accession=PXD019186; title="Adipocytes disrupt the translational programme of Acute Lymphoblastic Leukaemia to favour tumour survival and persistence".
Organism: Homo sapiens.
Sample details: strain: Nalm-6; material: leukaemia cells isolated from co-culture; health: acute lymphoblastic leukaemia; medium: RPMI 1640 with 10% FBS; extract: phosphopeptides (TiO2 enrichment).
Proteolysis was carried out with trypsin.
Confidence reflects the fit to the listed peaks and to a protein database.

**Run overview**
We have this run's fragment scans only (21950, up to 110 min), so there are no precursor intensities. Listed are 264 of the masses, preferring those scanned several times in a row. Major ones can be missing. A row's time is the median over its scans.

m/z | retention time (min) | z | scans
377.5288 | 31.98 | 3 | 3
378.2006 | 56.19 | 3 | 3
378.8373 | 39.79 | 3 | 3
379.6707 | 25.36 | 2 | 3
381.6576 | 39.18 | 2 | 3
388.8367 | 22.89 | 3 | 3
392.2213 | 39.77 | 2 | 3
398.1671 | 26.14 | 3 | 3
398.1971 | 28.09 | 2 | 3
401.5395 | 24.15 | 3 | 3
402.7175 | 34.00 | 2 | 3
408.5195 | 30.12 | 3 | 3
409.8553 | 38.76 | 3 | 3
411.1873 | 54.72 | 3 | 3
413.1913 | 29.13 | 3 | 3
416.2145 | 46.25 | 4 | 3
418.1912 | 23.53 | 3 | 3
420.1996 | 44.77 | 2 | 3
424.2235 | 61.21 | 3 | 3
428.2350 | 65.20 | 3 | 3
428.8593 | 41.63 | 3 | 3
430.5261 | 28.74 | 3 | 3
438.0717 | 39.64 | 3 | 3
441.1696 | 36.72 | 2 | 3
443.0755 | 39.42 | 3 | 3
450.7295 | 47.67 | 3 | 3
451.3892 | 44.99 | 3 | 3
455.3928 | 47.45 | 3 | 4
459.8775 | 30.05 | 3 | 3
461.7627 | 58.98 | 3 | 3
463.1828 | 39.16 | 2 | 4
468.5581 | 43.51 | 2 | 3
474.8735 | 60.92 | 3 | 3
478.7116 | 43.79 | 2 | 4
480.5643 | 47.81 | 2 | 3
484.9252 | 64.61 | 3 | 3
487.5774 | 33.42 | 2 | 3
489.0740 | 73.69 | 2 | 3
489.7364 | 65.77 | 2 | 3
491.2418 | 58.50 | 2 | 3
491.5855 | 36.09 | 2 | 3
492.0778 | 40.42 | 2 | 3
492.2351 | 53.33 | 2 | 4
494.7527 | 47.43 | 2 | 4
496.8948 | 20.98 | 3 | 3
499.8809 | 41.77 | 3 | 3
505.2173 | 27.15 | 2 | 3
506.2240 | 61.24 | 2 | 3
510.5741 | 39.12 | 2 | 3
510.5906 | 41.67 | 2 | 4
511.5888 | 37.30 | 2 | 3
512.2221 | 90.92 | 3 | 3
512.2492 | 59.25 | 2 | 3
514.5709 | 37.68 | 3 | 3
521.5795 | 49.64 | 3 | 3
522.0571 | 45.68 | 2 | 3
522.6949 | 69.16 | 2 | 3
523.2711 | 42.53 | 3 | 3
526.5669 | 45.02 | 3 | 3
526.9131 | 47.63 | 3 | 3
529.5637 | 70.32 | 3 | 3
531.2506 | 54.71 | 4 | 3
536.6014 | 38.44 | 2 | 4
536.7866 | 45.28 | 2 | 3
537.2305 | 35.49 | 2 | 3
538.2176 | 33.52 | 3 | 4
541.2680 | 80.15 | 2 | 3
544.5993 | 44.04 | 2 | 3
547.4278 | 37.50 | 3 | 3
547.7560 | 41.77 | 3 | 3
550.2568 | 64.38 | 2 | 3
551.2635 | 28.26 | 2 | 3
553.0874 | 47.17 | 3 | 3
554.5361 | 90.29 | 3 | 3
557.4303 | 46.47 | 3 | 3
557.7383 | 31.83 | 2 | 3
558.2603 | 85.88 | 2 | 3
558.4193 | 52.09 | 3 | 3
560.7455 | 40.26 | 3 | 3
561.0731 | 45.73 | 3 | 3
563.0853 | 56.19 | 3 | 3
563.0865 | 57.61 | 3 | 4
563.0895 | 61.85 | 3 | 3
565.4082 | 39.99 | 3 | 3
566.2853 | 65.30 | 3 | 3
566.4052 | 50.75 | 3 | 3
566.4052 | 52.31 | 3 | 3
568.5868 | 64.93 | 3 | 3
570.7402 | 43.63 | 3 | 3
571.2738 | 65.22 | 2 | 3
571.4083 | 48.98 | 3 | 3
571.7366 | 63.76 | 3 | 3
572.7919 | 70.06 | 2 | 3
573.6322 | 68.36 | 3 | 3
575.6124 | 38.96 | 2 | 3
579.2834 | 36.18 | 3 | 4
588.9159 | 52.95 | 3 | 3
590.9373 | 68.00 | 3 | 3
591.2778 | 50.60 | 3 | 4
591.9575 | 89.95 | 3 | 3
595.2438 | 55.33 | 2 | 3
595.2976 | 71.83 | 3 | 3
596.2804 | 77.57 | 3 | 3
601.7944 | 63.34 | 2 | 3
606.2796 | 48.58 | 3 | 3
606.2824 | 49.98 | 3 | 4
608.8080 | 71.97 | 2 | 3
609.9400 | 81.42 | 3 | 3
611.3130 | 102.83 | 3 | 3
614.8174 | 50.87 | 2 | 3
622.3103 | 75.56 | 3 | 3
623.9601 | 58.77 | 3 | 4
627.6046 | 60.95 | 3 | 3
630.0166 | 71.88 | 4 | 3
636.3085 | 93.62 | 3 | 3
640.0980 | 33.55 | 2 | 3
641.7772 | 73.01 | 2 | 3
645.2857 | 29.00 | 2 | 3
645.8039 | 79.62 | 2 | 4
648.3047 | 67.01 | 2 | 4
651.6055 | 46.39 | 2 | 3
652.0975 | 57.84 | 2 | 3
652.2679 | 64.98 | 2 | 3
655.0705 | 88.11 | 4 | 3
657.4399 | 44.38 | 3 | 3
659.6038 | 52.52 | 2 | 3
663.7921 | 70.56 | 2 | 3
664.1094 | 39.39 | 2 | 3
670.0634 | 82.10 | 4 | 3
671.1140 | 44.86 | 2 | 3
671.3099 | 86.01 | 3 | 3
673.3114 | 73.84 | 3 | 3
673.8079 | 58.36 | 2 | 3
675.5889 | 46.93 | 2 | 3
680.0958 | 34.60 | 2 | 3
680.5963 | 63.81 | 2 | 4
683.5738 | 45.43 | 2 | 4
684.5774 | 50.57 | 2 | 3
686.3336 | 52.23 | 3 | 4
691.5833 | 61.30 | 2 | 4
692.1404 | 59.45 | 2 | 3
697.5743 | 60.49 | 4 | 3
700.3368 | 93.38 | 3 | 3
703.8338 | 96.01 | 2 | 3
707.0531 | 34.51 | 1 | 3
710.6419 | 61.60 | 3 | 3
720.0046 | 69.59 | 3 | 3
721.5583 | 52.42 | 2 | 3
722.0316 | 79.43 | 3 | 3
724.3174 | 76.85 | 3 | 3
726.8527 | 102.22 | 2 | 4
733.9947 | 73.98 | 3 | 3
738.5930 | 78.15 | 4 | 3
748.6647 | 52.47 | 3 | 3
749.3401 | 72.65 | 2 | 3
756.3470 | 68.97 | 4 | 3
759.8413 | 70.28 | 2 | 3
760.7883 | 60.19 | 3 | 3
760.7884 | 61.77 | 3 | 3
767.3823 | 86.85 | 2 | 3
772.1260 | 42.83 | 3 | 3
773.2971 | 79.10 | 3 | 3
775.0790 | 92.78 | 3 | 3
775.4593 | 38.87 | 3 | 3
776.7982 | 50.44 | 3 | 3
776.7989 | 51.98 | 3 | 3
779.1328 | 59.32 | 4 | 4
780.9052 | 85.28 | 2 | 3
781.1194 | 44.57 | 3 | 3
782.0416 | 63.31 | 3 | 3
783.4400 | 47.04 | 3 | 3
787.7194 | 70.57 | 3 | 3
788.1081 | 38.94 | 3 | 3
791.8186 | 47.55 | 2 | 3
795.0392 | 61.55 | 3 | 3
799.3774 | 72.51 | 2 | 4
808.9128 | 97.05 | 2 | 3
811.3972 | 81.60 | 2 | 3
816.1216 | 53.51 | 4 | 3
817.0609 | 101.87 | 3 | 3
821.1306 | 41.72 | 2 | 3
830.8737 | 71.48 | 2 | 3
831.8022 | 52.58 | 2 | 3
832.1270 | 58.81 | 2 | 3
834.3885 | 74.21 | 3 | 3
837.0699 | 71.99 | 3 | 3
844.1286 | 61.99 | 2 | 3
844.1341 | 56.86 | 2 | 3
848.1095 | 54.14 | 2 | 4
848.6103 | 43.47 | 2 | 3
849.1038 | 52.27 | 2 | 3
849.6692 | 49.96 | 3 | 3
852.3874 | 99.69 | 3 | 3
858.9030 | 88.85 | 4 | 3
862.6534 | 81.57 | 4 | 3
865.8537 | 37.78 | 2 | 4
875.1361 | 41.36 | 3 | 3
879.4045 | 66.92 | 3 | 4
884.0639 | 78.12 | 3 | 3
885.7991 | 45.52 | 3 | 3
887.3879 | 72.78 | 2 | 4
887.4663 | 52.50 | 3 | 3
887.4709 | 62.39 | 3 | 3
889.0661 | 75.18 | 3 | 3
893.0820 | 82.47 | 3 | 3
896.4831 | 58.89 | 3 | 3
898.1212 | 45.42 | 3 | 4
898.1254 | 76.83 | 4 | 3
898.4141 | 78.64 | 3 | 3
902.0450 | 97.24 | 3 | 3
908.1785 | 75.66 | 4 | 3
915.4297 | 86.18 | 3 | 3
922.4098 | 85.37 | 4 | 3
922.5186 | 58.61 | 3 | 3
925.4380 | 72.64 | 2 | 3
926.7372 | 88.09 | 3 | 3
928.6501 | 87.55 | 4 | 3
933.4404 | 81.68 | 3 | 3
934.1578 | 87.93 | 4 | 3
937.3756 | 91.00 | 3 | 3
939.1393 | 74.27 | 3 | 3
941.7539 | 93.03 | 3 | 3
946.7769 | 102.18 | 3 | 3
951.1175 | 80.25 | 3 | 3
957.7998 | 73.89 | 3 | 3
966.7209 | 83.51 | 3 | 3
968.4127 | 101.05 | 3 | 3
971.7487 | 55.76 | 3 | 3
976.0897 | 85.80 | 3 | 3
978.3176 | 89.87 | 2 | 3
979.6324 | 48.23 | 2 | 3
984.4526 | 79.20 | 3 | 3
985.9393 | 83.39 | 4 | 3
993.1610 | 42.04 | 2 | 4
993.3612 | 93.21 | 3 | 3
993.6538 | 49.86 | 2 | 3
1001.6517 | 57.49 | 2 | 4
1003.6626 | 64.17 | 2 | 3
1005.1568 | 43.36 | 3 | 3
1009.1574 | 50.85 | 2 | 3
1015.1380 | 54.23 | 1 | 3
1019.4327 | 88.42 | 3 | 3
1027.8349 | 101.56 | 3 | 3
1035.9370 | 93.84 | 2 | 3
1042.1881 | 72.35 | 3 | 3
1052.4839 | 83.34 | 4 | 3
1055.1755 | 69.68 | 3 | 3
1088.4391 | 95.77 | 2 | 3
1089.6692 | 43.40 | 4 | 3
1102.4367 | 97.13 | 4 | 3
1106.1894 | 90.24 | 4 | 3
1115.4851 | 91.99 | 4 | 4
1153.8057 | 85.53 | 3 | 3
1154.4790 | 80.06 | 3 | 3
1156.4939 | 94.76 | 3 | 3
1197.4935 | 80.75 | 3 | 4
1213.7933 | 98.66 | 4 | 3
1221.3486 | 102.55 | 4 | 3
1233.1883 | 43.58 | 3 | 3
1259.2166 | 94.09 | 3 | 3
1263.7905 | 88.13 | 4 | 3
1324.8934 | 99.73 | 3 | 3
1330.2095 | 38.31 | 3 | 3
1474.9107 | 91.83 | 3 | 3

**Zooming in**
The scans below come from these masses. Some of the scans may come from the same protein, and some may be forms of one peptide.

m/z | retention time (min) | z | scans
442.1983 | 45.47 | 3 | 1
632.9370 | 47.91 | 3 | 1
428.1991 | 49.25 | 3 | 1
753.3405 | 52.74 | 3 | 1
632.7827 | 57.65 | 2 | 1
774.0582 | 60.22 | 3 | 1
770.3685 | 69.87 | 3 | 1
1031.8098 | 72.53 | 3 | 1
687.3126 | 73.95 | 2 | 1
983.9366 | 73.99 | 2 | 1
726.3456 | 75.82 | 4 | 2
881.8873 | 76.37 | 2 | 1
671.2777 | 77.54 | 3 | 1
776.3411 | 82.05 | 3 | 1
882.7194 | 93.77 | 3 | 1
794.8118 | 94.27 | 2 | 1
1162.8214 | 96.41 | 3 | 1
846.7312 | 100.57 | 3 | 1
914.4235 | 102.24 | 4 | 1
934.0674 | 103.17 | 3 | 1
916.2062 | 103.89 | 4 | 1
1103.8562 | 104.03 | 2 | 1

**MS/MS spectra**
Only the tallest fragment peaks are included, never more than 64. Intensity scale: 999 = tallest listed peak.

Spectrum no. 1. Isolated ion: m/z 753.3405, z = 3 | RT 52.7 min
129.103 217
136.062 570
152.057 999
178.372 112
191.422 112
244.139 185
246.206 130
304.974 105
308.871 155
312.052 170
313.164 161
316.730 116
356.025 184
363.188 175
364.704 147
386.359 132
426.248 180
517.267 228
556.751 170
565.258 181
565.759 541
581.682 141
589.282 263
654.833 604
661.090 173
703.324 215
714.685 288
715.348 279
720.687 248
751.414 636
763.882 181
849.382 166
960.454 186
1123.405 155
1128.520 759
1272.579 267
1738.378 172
Match: RSS[+79.9663]LPLDHGSPAQENPESEK
Match confidence: 0.65
Runners-up: RS[+79.9663]SLPLDHGSPAQENPESEK 0.25
These differ only in where the modification sits.
Source protein: DENN domain-containing protein 4C (DENND4C, Q5VZ89)
Marked peaks under the best match:
129.103 217 y1-H2O+
136.062 570 n/a
152.057 999 n/a
178.372 112 n/a
191.422 112 n/a
244.139 185 b2+
246.206 130 n/a
304.974 105 n/a
308.871 155 n/a
312.052 170 n/a
313.164 161 b3-H3PO4+
316.730 116 n/a
356.025 184 n/a
363.188 175 y3+
364.704 147 n/a
386.359 132 n/a
426.248 180 b4-H3PO4+
517.267 228 n/a
556.751 170 b10-H2O++
565.258 181 n/a
565.759 541 b10++
581.682 141 n/a
589.282 263 y5+
654.833 604 n/a
661.090 173 n/a
703.324 215 y6+
714.685 288 n/a
715.348 279 n/a
720.687 248 precursor-H3PO4+++
751.414 636 b7-H3PO4+
763.882 181 n/a
849.382 166 b7+
960.454 186 n/a
1123.405 155 n/a
1128.520 759 y10+
1272.579 267 y12+
1738.378 172 n/a

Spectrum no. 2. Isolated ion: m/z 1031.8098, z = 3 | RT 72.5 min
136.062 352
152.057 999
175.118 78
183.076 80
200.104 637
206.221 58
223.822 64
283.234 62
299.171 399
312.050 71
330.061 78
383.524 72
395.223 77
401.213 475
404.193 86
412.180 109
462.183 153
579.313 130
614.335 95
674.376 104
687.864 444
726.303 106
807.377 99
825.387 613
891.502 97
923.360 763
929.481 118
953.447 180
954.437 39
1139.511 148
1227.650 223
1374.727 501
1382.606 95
Match: AQVLATIHGHAGAFPAAGDAGEGAPGGGSS[+79.9663]PER
Match confidence: 0.80
Runners-up: AQVLATIHGHAGAFPAAGDAGEGAPGGGS[+79.9663]SPER 0.10
These differ only in where the modification sits.
Source protein: Proline and serine-rich protein 2 (PROSER2, Q86WR7)
Marked peaks under the best match:
136.062 352 n/a
152.057 999 n/a
175.118 78 y1+
183.076 80 b2-NH3+
200.104 637 b2+
206.221 58 n/a
223.822 64 n/a
283.234 62 n/a
299.171 399 b3+
312.050 71 n/a
330.061 78 n/a
383.524 72 n/a
395.223 77 b4-NH3+
401.213 475 y3+
404.193 86 n/a
412.180 109 internal PAAGD
462.183 153 y9++
579.313 130 n/a
614.335 95 b13++
674.376 104 n/a
687.864 444 b14++
726.303 106 n/a
807.377 99 n/a
825.387 613 y9-H3PO4+
891.502 97 b9+
923.360 763 y9+
929.481 118 n/a
953.447 180 y11-H3PO4+
954.437 39 n/a
1139.511 148 y13-H3PO4+
1227.650 223 b13+
1374.727 501 b14+
1382.606 95 n/a

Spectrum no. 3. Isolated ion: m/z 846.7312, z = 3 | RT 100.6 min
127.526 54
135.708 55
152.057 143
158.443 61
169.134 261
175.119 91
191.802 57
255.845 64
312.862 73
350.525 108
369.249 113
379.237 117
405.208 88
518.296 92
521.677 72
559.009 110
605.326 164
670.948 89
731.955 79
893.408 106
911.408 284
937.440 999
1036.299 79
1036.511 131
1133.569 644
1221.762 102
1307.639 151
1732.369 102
Match: LPS[+79.9663]VPTVDSVSQDPVSNMSITER
Match confidence: 0.35
Runners-up: LPSVPTVDSVS[+79.9663]QDPVSNMSITER 0.25; LPSVPTVDS[+79.9663]VSQDPVSNMSITER 0.20; LPSVPT[+79.9663]VDSVSQDPVSNMSITER 0.10
These differ only in where the modification sits.
Source protein: Lipopolysaccharide-responsive and beige-like anchor protein (LRBA, P50851)
Marked peaks under the best match:
127.526 54 n/a
135.708 55 n/a
152.057 143 n/a
158.443 61 n/a
169.134 261 n/a
175.119 91 y1+
191.802 57 n/a
255.845 64 n/a
312.862 73 n/a
350.525 108 n/a
369.249 113 n/a
379.237 117 b4-H3PO4+
405.208 88 y3+
518.296 92 y4+
521.677 72 n/a
559.009 110 n/a
605.326 164 y5+
670.948 89 n/a
731.955 79 n/a
893.408 106 n/a
911.408 284 n/a
937.440 999 y8+
1036.299 79 n/a
1036.511 131 y9+
1133.569 644 y10+
1221.762 102 n/a
1307.639 151 b13-H3PO4+
1732.369 102 n/a

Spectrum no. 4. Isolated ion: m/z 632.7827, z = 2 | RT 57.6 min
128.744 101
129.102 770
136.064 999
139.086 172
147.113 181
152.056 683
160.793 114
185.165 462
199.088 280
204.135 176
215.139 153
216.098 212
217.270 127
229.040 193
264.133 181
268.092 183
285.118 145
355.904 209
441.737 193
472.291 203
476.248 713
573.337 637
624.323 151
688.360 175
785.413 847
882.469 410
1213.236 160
Match: SQS[+79.9663]PPDTPSLR
Match confidence: 0.99
Source protein: Rho family-interacting cell polarization regulator 1 (RIPOR1, Q6ZS17)
Marked peaks:
128.744 101 n/a
129.102 770 n/a
136.064 999 n/a
139.086 172 n/a
147.113 181 n/a
152.056 683 n/a
160.793 114 n/a
185.165 462 n/a
199.088 280 n/a
204.135 176 n/a
215.139 153 n/a
216.098 212 b2+
217.270 127 n/a
229.040 193 n/a
264.133 181 n/a
268.092 183 n/a
285.118 145 b3-H3PO4+
355.904 209 n/a
441.737 193 y8++
472.291 203 y4+
476.248 713 y9-H3PO4++
573.337 637 y5+
624.323 151 n/a
688.360 175 y6+
785.413 847 y7+
882.469 410 y8+
1213.236 160 n/a

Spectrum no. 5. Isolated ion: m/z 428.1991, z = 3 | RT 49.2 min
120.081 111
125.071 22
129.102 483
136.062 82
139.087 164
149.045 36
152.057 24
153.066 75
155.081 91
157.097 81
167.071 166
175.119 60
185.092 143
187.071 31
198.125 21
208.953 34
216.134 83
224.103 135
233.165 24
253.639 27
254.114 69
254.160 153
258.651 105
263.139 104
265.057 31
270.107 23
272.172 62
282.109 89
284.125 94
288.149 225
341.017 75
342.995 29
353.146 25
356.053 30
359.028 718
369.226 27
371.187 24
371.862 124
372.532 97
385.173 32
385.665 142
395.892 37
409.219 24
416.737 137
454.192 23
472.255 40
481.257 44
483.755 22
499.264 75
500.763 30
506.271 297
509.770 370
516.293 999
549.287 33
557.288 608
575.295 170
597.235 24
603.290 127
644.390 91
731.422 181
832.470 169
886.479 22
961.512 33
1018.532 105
Match: S[+79.9663]PGETSKPRPF
Match confidence: 0.99
Source protein: NSFL1 cofactor p47 (NSFL1C, Q9UNZ2)
Marked peaks:
120.081 111 imm(F)
125.071 22 n/a
129.102 483 n/a
136.062 82 n/a
139.087 164 n/a
149.045 36 n/a
152.057 24 n/a
153.066 75 n/a
155.081 91 n/a
157.097 81 n/a
167.071 166 n/a
175.119 60 n/a
185.092 143 n/a
187.071 31 n/a
198.125 21 n/a
208.953 34 n/a
216.134 83 n/a
224.103 135 b3-H3PO4+
233.165 24 n/a
253.639 27 n/a
254.114 69 n/a
254.160 153 n/a
258.651 105 y4++
263.139 104 y2+
265.057 31 b2+
270.107 23 n/a
272.172 62 n/a
282.109 89 n/a
284.125 94 internal PGE
288.149 225 n/a
341.017 75 n/a
342.995 29 n/a
353.146 25 b4-H3PO4+
356.053 30 n/a
359.028 718 n/a
369.226 27 n/a
371.187 24 n/a
371.862 124 n/a
372.532 97 y10+++
385.173 32 internal PGET
385.665 142 n/a
395.892 37 n/a
409.219 24 n/a
416.737 137 y7++
454.192 23 b5-H3PO4+
472.255 40 y8-H2O++
481.257 44 y8++
483.755 22 n/a
499.264 75 y4-NH3+
500.763 30 y9-H2O++
506.271 297 n/a
509.770 370 y9++
516.293 999 y4+
549.287 33 y10-H2O++
557.288 608 n/a
575.295 170 n/a
597.235 24 n/a
603.290 127 n/a
644.390 91 y5+
731.422 181 y6+
832.470 169 y7+
886.479 22 n/a
961.512 33 y8+
1018.532 105 y9+

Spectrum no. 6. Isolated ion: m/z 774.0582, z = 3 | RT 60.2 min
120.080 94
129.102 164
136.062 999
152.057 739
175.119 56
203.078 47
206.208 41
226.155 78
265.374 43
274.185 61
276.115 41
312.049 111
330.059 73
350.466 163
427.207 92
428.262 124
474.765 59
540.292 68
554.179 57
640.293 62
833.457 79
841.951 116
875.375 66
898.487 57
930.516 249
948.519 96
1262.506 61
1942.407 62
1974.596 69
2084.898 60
Match: FAAHIS[+79.9663]PAQGSPKPPPAASPGVR
Match confidence: 0.45
Runners-up: FAAHISPAQGSPKPPPAAS[+79.9663]PGVR 0.25; FAAHISPAQGS[+79.9663]PKPPPAASPGVR 0.20
These differ only in where the modification sits.
Source protein: Transcription factor EB (TFEB, P19484)
Marked peaks under the best match:
120.080 94 imm(F)
129.102 164 n/a
136.062 999 n/a
152.057 739 n/a
175.119 56 y1+
203.078 47 n/a
206.208 41 n/a
226.155 78 n/a
265.374 43 n/a
274.185 61 y2+
276.115 41 n/a
312.049 111 n/a
330.059 73 n/a
350.466 163 n/a
427.207 92 b4+
428.262 124 y4+
474.765 59 y10++
540.292 68 b5+
554.179 57 n/a
640.293 62 n/a
833.457 79 y9-H2O+
841.951 116 y18-H3PO4++
875.375 66 b8+
898.487 57 y19-H3PO4++
930.516 249 y10-H2O+
948.519 96 y10+
1262.506 61 n/a
1942.407 62 n/a
1974.596 69 n/a
2084.898 60 n/a

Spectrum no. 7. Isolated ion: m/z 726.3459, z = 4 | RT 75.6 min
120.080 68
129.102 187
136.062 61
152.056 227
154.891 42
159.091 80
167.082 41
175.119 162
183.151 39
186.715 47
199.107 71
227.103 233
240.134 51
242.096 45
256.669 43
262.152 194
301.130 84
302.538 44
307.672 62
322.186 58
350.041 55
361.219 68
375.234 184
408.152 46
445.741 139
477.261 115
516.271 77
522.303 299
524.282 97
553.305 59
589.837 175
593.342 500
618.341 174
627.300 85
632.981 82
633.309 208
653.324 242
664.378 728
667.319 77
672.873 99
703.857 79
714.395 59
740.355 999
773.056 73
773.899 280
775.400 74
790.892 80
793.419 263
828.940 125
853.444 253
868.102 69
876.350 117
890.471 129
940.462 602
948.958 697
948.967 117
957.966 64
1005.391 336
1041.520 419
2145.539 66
Match: KEKPELSEPSHLNGPS[+79.9663]SDPEAAFLSR
Match confidence: 0.30
Runners-up: KEKPELSEPSHLNGPSS[+79.9663]DPEAAFLSR 0.25; KEKPELS[+79.9663]EPSHLNGPSSDPEAAFLSR 0.20; KEKPELSEPS[+79.9663]HLNGPSSDPEAAFLSR 0.15
These differ only in where the modification sits.
Source protein: Serine/threonine-protein kinase WNK1 (WNK1, Q9H4A3)
Marked peaks under the best match:
120.080 68 imm(F)
129.102 187 n/a
136.062 61 n/a
152.056 227 n/a
154.891 42 n/a
159.091 80 n/a
167.082 41 n/a
175.119 162 y1+
183.151 39 n/a
186.715 47 n/a
199.107 71 n/a
227.103 233 n/a
240.134 51 b2-H2O+
242.096 45 n/a
256.669 43 n/a
262.152 194 y2+
301.130 84 n/a
302.538 44 n/a
307.672 62 n/a
322.186 58 n/a
350.041 55 n/a
361.219 68 n/a
375.234 184 y3+
408.152 46 n/a
445.741 139 y8++
477.261 115 n/a
516.271 77 b14+++
522.303 299 y4+
524.282 97 n/a
553.305 59 n/a
589.837 175 n/a
593.342 500 y5+
618.341 174 n/a
627.300 85 n/a
632.981 82 n/a
633.309 208 n/a
653.324 242 n/a
664.378 728 y6+
667.319 77 n/a
672.873 99 n/a
703.857 79 n/a
714.395 59 n/a
740.355 999 n/a
773.056 73 n/a
773.899 280 b14++
775.400 74 y7-H2O+
790.892 80 n/a
793.419 263 y7+
828.940 125 n/a
853.444 253 n/a
868.102 69 n/a
876.350 117 n/a
890.471 129 y8+
940.462 602 n/a
948.958 697 n/a
948.967 117 n/a
957.966 64 b18-H3PO4++
1005.391 336 n/a
1041.520 419 n/a
2145.539 66 n/a

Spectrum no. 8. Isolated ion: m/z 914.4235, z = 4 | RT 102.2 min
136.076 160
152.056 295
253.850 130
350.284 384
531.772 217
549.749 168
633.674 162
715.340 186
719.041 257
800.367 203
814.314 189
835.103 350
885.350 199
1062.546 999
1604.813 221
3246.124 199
Match: RSSSSS[+79.9663]AAAST[+79.9663]PPPGPPAPADPLGYLPLHGGYQYK
Match confidence: 0.10
Runners-up: RSSSS[+79.9663]SAAAST[+79.9663]PPPGPPAPADPLGYLPLHGGYQYK 0.10; RSSS[+79.9663]SSAAAST[+79.9663]PPPGPPAPADPLGYLPLHGGYQYK 0.10; RSS[+79.9663]SSSAAAST[+79.9663]PPPGPPAPADPLGYLPLHGGYQYK 0.10
These differ only in where the modification sits.
Source protein: Putative RNA-binding protein 15B (RBM15B, Q8NDT2), if the peptide is right
Marked peaks under the best match:
136.076 160 imm(Y)
152.056 295 n/a
253.850 130 n/a
350.284 384 n/a
531.772 217 y9++
549.749 168 n/a
633.674 162 n/a
715.340 186 y6+
719.041 257 n/a
800.367 203 n/a
814.314 189 b8+
835.103 350 n/a
885.350 199 b9+
1062.546 999 y9+
1604.813 221 n/a
3246.124 199 n/a

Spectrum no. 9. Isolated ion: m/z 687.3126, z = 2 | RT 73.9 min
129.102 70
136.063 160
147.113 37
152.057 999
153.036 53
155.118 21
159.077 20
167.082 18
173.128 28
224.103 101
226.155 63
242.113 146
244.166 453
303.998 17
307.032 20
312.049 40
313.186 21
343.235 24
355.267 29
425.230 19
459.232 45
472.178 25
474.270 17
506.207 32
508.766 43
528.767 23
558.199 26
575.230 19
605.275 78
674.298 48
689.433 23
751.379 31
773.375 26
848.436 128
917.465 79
Match: ASTVS[+79.9663]PGGYMVPK
Match confidence: 0.99
Source protein: Transcription factor Gibbin (AHDC1, Q5TGY3)
Marked peaks:
129.102 70 y1-H2O+
136.063 160 n/a
147.113 37 y1+
152.057 999 n/a
153.036 53 n/a
155.118 21 n/a
159.077 20 b2+
167.082 18 n/a
173.128 28 n/a
224.103 101 n/a
226.155 63 y2-H2O+
242.113 146 b3-H2O+
244.166 453 y2+
303.998 17 n/a
307.032 20 n/a
312.049 40 n/a
313.186 21 n/a
343.235 24 y3+
355.267 29 n/a
425.230 19 n/a
459.232 45 y9-H3PO4++
472.178 25 n/a
474.270 17 y4+
506.207 32 internal PGGYM
508.766 43 y10-H3PO4++
528.767 23 n/a
558.199 26 n/a
575.230 19 n/a
605.275 78 internal PGGYMV
674.298 48 n/a
689.433 23 n/a
751.379 31 y7+
773.375 26 n/a
848.436 128 y8+
917.465 79 y9-H3PO4+

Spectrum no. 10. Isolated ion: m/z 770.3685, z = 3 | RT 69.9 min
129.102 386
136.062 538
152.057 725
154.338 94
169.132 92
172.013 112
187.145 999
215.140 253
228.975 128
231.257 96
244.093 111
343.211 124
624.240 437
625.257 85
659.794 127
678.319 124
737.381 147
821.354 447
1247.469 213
Match: TLEPVKPPTVPNDY[+79.9663]M[+15.9949]TSPAR
Match confidence: 0.85
Runners-up: TLEPVKPPTVPNDYM[+15.9949]TS[+79.9663]PAR 0.05
These differ only in where the modification sits.
Source protein: Abl interactor 1 (ABI1, Q8IZP0)
Marked peaks under the best match:
129.102 386 n/a
136.062 538 n/a
152.057 725 n/a
154.338 94 n/a
169.132 92 n/a
172.013 112 n/a
187.145 999 a2+
215.140 253 b2+
228.975 128 n/a
231.257 96 n/a
244.093 111 n/a
343.211 124 y3+
624.240 437 y10++
625.257 85 n/a
659.794 127 n/a
678.319 124 y6+
737.381 147 n/a
821.354 447 y14++
1247.469 213 y10+

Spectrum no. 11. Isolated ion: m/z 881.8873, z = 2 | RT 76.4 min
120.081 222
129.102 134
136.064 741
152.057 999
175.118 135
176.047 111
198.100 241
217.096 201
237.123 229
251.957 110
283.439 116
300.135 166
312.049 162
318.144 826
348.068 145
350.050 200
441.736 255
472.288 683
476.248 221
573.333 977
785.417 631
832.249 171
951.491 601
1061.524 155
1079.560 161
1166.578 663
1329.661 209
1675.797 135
Against scan 4, the neutral mass is about 498.21 Da heavier. Shared peaks include scan 4's y4+, y5+, y7+ and y8++.
Match: FSTYSQS[+79.9663]PPDTPSLR
Match confidence: 0.99
Source protein: Rho family-interacting cell polarization regulator 1 (RIPOR1, Q6ZS17)
Marked peaks:
120.081 222 imm(F)
129.102 134 n/a
136.064 741 n/a
152.057 999 n/a
175.118 135 y1+
176.047 111 n/a
198.100 241 n/a
217.096 201 b2-H2O+
237.123 229 n/a
251.957 110 n/a
283.439 116 n/a
300.135 166 n/a
312.049 162 n/a
318.144 826 b3-H2O+
348.068 145 n/a
350.050 200 n/a
441.736 255 y8++
472.288 683 y4+
476.248 221 y9-H3PO4++
573.333 977 y5+
785.417 631 y7+
832.249 171 n/a
951.491 601 y9-H3PO4+
1061.524 155 n/a
1079.560 161 n/a
1166.578 663 y11-H3PO4+
1329.661 209 n/a
1675.797 135 n/a

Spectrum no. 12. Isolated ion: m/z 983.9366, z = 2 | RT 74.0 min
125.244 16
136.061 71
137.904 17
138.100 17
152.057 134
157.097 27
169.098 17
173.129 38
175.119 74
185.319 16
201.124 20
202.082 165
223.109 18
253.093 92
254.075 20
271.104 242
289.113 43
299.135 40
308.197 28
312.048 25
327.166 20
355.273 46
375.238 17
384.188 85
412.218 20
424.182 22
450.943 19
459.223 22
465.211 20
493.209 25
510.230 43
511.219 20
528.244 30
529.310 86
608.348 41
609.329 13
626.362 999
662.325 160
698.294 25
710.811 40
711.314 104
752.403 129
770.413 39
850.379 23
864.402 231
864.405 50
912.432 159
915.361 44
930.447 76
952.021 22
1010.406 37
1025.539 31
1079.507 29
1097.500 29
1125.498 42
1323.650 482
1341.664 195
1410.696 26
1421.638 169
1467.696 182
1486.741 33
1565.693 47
Match: NSSLGSPSNLC[+57.0215]GS[+79.9663]PPGSIR
Match confidence: 0.98
Source protein: RING finger protein unkempt homolog (UNK, Q9C0B0)
Marked peaks:
125.244 16 n/a
136.061 71 n/a
137.904 17 n/a
138.100 17 n/a
152.057 134 n/a
157.097 27 n/a
169.098 17 n/a
173.129 38 internal SL-CO
175.119 74 y1+
185.319 16 n/a
201.124 20 internal SL
202.082 165 b2+
223.109 18 n/a
253.093 92 n/a
254.075 20 n/a
271.104 242 b3-H2O+
289.113 43 b3+
299.135 40 internal PSN
308.197 28 n/a
312.048 25 n/a
327.166 20 n/a
355.273 46 n/a
375.238 17 y3+
384.188 85 b4-H2O+
412.218 20 internal PSNL
424.182 22 n/a
450.943 19 n/a
459.223 22 b5+
465.211 20 n/a
493.209 25 n/a
510.230 43 n/a
511.219 20 n/a
528.244 30 b6-H2O+
529.310 86 y5+
608.348 41 y6-H2O+
609.329 13 y6-NH3+
626.362 999 y6+
662.325 160 y13-H3PO4++
698.294 25 n/a
710.811 40 n/a
711.314 104 y13++
752.403 129 y8-H3PO4+
770.413 39 n/a
850.379 23 y8+
864.402 231 n/a
864.405 50 n/a
912.432 159 y9-H3PO4+
915.361 44 n/a
930.447 76 n/a
952.021 22 n/a
1010.406 37 y9+
1025.539 31 y10-H3PO4+
1079.507 29 n/a
1097.500 29 n/a
1125.498 42 n/a
1323.650 482 y13-H3PO4+
1341.664 195 n/a
1410.696 26 y14-H3PO4+
1421.638 169 y13+
1467.696 182 y15-H3PO4+
1486.741 33 n/a
1565.693 47 y15+

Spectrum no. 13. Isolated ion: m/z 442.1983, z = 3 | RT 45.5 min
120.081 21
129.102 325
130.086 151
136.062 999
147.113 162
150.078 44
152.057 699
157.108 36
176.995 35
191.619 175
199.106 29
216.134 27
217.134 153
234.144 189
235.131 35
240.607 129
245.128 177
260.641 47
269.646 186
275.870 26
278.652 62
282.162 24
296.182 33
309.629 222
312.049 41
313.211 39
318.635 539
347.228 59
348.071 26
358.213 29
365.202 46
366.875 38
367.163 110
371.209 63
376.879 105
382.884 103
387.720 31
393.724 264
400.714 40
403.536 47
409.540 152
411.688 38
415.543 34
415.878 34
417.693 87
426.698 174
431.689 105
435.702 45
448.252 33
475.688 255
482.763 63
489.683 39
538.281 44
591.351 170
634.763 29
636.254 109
Match: RRS[+79.9663]SS[+79.9663]PFLSK
Match confidence: 0.70
Runners-up: RRS[+79.9663]S[+79.9663]SPFLSK 0.15; RRSS[+79.9663]S[+79.9663]PFLSK 0.10
These differ only in where the modification sits.
Source protein: Cyclin-dependent kinase 12 (CDK12, Q9NYV4)
Marked peaks under the best match:
120.081 21 imm(F)
129.102 325 y1-H2O+
130.086 151 y1-NH3+
136.062 999 n/a
147.113 162 y1+
150.078 44 n/a
152.057 699 n/a
157.108 36 b2++
176.995 35 n/a
191.619 175 b3-H3PO4++
199.106 29 n/a
216.134 27 y2-H2O+
217.134 153 n/a
234.144 189 y2+
235.131 35 b4-H3PO4++
240.607 129 b3++
245.128 177 n/a
260.641 47 n/a
269.646 186 n/a
275.870 26 n/a
278.652 62 n/a
282.162 24 n/a
296.182 33 y5++
309.629 222 n/a
312.049 41 n/a
313.211 39 b2+
318.635 539 b5-H3PO4++
347.228 59 y3+
348.071 26 n/a
358.213 29 internal PFL
365.202 46 n/a
366.875 38 n/a
367.163 110 b6-H3PO4++
371.209 63 n/a
376.879 105 n/a
382.884 103 n/a
387.720 31 n/a
393.724 264 n/a
400.714 40 n/a
403.536 47 n/a
409.540 152 precursor-H3PO4+++
411.688 38 n/a
415.543 34 n/a
415.878 34 n/a
417.693 87 n/a
426.698 174 n/a
431.689 105 n/a
435.702 45 n/a
448.252 33 n/a
475.688 255 n/a
482.763 63 n/a
489.683 39 b7++
538.281 44 n/a
591.351 170 y5+
634.763 29 n/a
636.254 109 b5-H3PO4+

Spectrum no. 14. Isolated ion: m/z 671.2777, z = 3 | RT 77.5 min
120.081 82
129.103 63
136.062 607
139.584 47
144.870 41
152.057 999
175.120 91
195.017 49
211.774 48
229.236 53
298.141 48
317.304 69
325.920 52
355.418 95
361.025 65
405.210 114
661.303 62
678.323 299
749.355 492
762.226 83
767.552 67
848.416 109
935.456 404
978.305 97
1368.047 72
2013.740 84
Match: KGS[+79.9663]S[+79.9663]GNASEVSVAC[+57.0215]LTER
Match confidence: 0.65
Runners-up: KGS[+79.9663]SGNAS[+79.9663]EVSVAC[+57.0215]LTER 0.10; KGSS[+79.9663]GNAS[+79.9663]EVSVAC[+57.0215]LTER 0.10
These differ only in where the modification sits.
Source protein: Cytospin-A (SPECC1L, Q69YQ0)
Marked peaks under the best match:
120.081 82 n/a
129.103 63 n/a
136.062 607 n/a
139.584 47 n/a
144.870 41 n/a
152.057 999 n/a
175.120 91 y1+
195.017 49 n/a
211.774 48 n/a
229.236 53 n/a
298.141 48 n/a
317.304 69 n/a
325.920 52 n/a
355.418 95 n/a
361.025 65 n/a
405.210 114 y3+
661.303 62 y5-NH3+
678.323 299 y5+
749.355 492 y6+
762.226 83 b7+
767.552 67 n/a
848.416 109 y7+
935.456 404 y8+
978.305 97 b9+
1368.047 72 n/a
2013.740 84 n/a

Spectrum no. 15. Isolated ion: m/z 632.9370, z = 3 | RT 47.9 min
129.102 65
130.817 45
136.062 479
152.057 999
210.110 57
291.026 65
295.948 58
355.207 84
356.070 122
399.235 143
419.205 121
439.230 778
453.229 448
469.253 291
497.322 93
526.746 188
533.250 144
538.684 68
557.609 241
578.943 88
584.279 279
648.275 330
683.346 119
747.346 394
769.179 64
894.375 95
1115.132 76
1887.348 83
Match: IERPGEGS[+79.9663]PM[+15.9949]VDNPM[+15.9949]R
Match confidence: 0.90
Source protein: E3 ubiquitin-protein ligase UHRF1 (UHRF1, Q96T88)
Marked peaks:
129.102 65 n/a
130.817 45 n/a
136.062 479 n/a
152.057 999 n/a
210.110 57 y3++
291.026 65 n/a
295.948 58 n/a
355.207 84 y3-CH4SO+
356.070 122 n/a
399.235 143 b3+
419.205 121 y3+
439.230 778 n/a
453.229 448 b9-H3PO4++
469.253 291 y4-CH4SO+
497.322 93 n/a
526.746 188 b10-H3PO4++
533.250 144 y4+
538.684 68 n/a
557.609 241 n/a
578.943 88 n/a
584.279 279 y5-CH4SO+
648.275 330 y5+
683.346 119 y6-CH4SO+
747.346 394 y6+
769.179 64 n/a
894.375 95 y7+
1115.132 76 n/a
1887.348 83 n/a

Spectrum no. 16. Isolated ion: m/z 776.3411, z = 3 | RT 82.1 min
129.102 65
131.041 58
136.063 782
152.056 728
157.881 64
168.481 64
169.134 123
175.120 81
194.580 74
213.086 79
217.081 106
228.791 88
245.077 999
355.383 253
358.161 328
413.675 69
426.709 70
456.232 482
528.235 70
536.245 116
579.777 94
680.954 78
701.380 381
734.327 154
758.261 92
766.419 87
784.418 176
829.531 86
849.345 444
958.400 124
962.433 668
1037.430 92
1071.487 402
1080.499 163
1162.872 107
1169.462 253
Match: S[+79.9663]FDDRGPSLNPVLDYDHGSR
Match confidence: 0.85
Runners-up: SFDDRGPS[+79.9663]LNPVLDYDHGSR 0.05
These differ only in where the modification sits.
Source protein: Matrin-3 (MATR3, P43243)
Marked peaks under the best match:
129.102 65 n/a
131.041 58 n/a
136.063 782 n/a
152.056 728 n/a
157.881 64 n/a
168.481 64 n/a
169.134 123 n/a
175.120 81 y1+
194.580 74 n/a
213.086 79 n/a
217.081 106 n/a
228.791 88 n/a
245.077 999 n/a
355.383 253 n/a
358.161 328 n/a
413.675 69 n/a
426.709 70 n/a
456.232 482 y4+
528.235 70 n/a
536.245 116 b10-H3PO4++
579.777 94 y10++
680.954 78 n/a
701.380 381 n/a
734.327 154 y6+
758.261 92 b6+
766.419 87 n/a
784.418 176 n/a
829.531 86 n/a
849.345 444 y7+
958.400 124 n/a
962.433 668 y8+
1037.430 92 n/a
1071.487 402 b10-H3PO4+
1080.499 163 y19++
1162.872 107 n/a
1169.462 253 b10+

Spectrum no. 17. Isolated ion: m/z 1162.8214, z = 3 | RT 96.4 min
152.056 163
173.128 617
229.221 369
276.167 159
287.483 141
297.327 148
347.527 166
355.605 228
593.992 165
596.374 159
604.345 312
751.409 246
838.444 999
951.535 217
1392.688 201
Match: unknown

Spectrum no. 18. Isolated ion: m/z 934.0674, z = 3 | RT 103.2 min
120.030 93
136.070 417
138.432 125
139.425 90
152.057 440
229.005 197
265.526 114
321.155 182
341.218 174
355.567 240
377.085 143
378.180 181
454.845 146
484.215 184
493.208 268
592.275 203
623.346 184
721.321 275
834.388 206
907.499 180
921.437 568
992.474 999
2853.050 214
Match: AGGYYLEEDTLSEGS[+79.9663]GVASLEVDC[+57.0215]AK
Match confidence: 0.30
Runners-up: AGGYYLEEDTLS[+79.9663]EGSGVASLEVDC[+57.0215]AK 0.25; AGGYYLEEDT[+79.9663]LSEGSGVASLEVDC[+57.0215]AK 0.15; AGGY[+79.9663]YLEEDTLSEGSGVASLEVDC[+57.0215]AK 0.10
These differ only in where the modification sits.
Source protein: Rho GTPase-activating protein 30 (ARHGAP30, Q7Z6I6), if the peptide is right
Marked peaks under the best match:
120.030 93 n/a
136.070 417 n/a
138.432 125 n/a
139.425 90 n/a
152.057 440 n/a
229.005 197 n/a
265.526 114 n/a
321.155 182 n/a
341.218 174 n/a
355.567 240 n/a
377.085 143 n/a
378.180 181 y3+
454.845 146 n/a
484.215 184 n/a
493.208 268 y4+
592.275 203 y5+
623.346 184 n/a
721.321 275 y6+
834.388 206 n/a
907.499 180 n/a
921.437 568 y8+
992.474 999 y9+
2853.050 214 n/a

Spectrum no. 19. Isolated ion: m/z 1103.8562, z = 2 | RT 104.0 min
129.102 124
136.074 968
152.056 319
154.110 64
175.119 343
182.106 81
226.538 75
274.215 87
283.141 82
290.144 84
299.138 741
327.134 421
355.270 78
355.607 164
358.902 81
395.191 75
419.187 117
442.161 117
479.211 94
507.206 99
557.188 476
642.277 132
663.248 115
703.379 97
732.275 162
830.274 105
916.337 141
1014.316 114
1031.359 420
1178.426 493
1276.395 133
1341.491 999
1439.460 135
Match: YYDDIYFDS[+79.9663]DS[+79.9663]EDEDR
Match confidence: 0.99
Source protein: E2F-associated phosphoprotein (EAPP, Q56P03)
Marked peaks:
129.102 124 n/a
136.074 968 imm(Y)
152.056 319 n/a
154.110 64 n/a
175.119 343 y1+
182.106 81 n/a
226.538 75 n/a
274.215 87 n/a
283.141 82 n/a
290.144 84 y2+
299.138 741 a2+
327.134 421 b2+
355.270 78 n/a
355.607 164 n/a
358.902 81 n/a
395.191 75 n/a
419.187 117 y3+
442.161 117 b3+
479.211 94 n/a
507.206 99 internal YDDI
557.188 476 b4+
642.277 132 n/a
663.248 115 n/a
703.379 97 n/a
732.275 162 y6-H3PO4+
830.274 105 n/a
916.337 141 n/a
1014.316 114 n/a
1031.359 420 n/a
1178.426 493 n/a
1276.395 133 y10-H3PO4+
1341.491 999 n/a
1439.460 135 y11-H3PO4+

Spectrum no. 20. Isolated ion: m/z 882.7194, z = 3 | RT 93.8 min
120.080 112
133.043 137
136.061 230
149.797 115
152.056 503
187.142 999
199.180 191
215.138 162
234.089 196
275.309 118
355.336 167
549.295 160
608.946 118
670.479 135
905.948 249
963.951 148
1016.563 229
Match: TIC[+57.0215]TFDSSGFESMS[+79.9663]PIKETVSSR
Match confidence: 0.40
Runners-up: TIC[+57.0215]TFDSSGFES[+79.9663]MSPIKETVSSR 0.10; TIC[+57.0215]TFDSS[+79.9663]GFESMSPIKETVSSR 0.05; TIC[+57.0215]TFDS[+79.9663]SGFESMSPIKETVSSR 0.05
These differ only in where the modification sits.
Source protein: Cell division cycle-associated protein 2 (CDCA2, Q69YH5), if the peptide is right
Marked peaks under the best match:
120.080 112 imm(F)
133.043 137 imm(C(cam))
136.061 230 n/a
149.797 115 n/a
152.056 503 n/a
187.142 999 a2+
199.180 191 n/a
215.138 162 b2+
234.089 196 n/a
275.309 118 n/a
355.336 167 n/a
549.295 160 y5+
608.946 118 n/a
670.479 135 n/a
905.948 249 y17-H3PO4++
963.951 148 n/a
1016.563 229 y9+

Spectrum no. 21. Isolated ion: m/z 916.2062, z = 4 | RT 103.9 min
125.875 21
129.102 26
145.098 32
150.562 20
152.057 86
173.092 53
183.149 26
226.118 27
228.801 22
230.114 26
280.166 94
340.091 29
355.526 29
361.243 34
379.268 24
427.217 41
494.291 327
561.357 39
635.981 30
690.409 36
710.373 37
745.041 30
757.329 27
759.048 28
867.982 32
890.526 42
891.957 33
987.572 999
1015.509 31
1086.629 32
Match: TAS[+79.9663]PLPLRPDAPVEKS[+79.9663]PEETATQVPSLESLTLK
Match confidence: 0.65
Runners-up: TAS[+79.9663]PLPLRPDAPVEKSPEET[+79.9663]ATQVPSLESLTLK 0.10; TAS[+79.9663]PLPLRPDAPVEKSPEETAT[+79.9663]QVPSLESLTLK 0.10
These differ only in where the modification sits.
Source protein: Chromodomain-helicase-DNA-binding protein 8 (CHD8, Q9HCK8)
Marked peaks under the best match:
125.875 21 n/a
129.102 26 y1-H2O+
145.098 32 a2+
150.562 20 n/a
152.057 86 n/a
173.092 53 b2+
183.149 26 n/a
226.118 27 n/a
228.801 22 n/a
230.114 26 internal TQ
280.166 94 n/a
340.091 29 b3+
355.526 29 n/a
361.243 34 y3+
379.268 24 n/a
427.217 41 internal PSLE
494.291 327 y9++
561.357 39 y5+
635.981 30 n/a
690.409 36 y6+
710.373 37 n/a
745.041 30 n/a
757.329 27 n/a
759.048 28 n/a
867.982 32 n/a
890.526 42 y8+
891.957 33 n/a
987.572 999 y9+
1015.509 31 n/a
1086.629 32 y10+

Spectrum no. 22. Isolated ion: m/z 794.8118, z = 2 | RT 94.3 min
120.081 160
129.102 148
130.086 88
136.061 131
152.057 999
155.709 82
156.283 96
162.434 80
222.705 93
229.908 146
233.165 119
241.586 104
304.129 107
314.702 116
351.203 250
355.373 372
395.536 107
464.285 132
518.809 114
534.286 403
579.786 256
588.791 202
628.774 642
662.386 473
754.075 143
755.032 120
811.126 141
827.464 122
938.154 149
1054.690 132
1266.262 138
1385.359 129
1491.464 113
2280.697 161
Match: AYS[+79.9663]PTC[+57.0215]S[+79.9663]PTLGFK
Match confidence: 0.75
Runners-up: AYS[+79.9663]PT[+79.9663]C[+57.0215]SPTLGFK 0.10
These differ only in where the modification sits.
Source protein: Transcription factor Gibbin (AHDC1, Q5TGY3)
Marked peaks under the best match:
120.081 160 imm(F)
129.102 148 y1-H2O+
130.086 88 y1-NH3+
136.061 131 n/a
152.057 999 n/a
155.709 82 n/a
156.283 96 n/a
162.434 80 n/a
222.705 93 n/a
229.908 146 n/a
233.165 119 n/a
241.586 104 n/a
304.129 107 b3-H3PO4+
314.702 116 n/a
351.203 250 y3+
355.373 372 n/a
395.536 107 n/a
464.285 132 y4+
518.809 114 n/a
534.286 403 n/a
579.786 256 n/a
588.791 202 n/a
628.774 642 y11-H3PO4++
662.386 473 y6+
754.075 143 n/a
755.032 120 n/a
811.126 141 n/a
827.464 122 n/a
938.154 149 n/a
1054.690 132 n/a
1266.262 138 n/a
1385.359 129 n/a
1491.464 113 n/a
2280.697 161 n/a

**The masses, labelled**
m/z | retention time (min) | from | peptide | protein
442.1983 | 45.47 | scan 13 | RRS[+79.9663]SS[+79.9663]PFLSK (site uncertain) | CDK12
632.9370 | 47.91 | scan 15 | IERPGEGS[+79.9663]PM[+15.9949]VDNPM[+15.9949]R | UHRF1
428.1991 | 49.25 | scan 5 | S[+79.9663]PGETSKPRPF | NSFL1C
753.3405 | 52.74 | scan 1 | RSS[+79.9663]LPLDHGSPAQENPESEK (site uncertain) | DENND4C
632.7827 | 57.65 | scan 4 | SQS[+79.9663]PPDTPSLR | RIPOR1
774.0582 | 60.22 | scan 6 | FAAHIS[+79.9663]PAQGSPKPPPAASPGVR (site uncertain) | TFEB
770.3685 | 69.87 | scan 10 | TLEPVKPPTVPNDY[+79.9663]M[+15.9949]TSPAR (site uncertain) | ABI1
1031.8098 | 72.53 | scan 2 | AQVLATIHGHAGAFPAAGDAGEGAPGGGSS[+79.9663]PER (site uncertain) | PROSER2
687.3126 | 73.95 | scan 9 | ASTVS[+79.9663]PGGYMVPK | AHDC1
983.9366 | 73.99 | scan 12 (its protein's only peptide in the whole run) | NSSLGSPSNLC[+57.0215]GS[+79.9663]PPGSIR | UNK (rests on one peptide)
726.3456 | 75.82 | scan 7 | KEKPELSEPSHLNGPS[+79.9663]SDPEAAFLSR (site uncertain) | WNK1
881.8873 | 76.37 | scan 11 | FSTYSQS[+79.9663]PPDTPSLR | RIPOR1
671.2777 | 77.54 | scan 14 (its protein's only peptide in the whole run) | KGS[+79.9663]S[+79.9663]GNASEVSVAC[+57.0215]LTER (site uncertain) | SPECC1L (rests on one peptide)
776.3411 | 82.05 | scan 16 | S[+79.9663]FDDRGPSLNPVLDYDHGSR (site uncertain) | MATR3
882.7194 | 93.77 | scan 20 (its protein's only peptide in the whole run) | TIC[+57.0215]TFDSSGFESMS[+79.9663]PIKETVSSR (only a guess) | CDCA2, if the peptide is right (rests on one peptide)
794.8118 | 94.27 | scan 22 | AYS[+79.9663]PTC[+57.0215]S[+79.9663]PTLGFK (site uncertain) | AHDC1
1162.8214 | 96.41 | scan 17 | unassigned | -
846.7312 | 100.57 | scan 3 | LPS[+79.9663]VPTVDSVSQDPVSNMSITER (site uncertain) | LRBA
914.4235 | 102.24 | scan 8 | RSSSSS[+79.9663]AAAST[+79.9663]PPPGPPAPADPLGYLPLHGGYQYK (only a guess) | RBM15B, if the peptide is right
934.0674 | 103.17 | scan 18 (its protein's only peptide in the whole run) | AGGYYLEEDTLSEGS[+79.9663]GVASLEVDC[+57.0215]AK (only a guess) | ARHGAP30, if the peptide is right (rests on one peptide)
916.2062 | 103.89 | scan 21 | TAS[+79.9663]PLPLRPDAPVEKS[+79.9663]PEETATQVPSLESLTLK (site uncertain) | CHD8
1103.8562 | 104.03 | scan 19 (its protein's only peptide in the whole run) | YYDDIYFDS[+79.9663]DS[+79.9663]EDEDR | EAPP (rests on one peptide)

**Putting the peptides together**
- Scans 4 and 11: 2 peptides of Rho family-interacting cell polarization regulator 1 (RIPOR1, Q6ZS17). These scans cover residues 345-359 of its 1223 residues.
- Scans 9 and 22: 2 peptides of Transcription factor Gibbin (AHDC1, Q5TGY3). These scans cover residues 1060-1072 and 1397-1409 of its 1603 residues.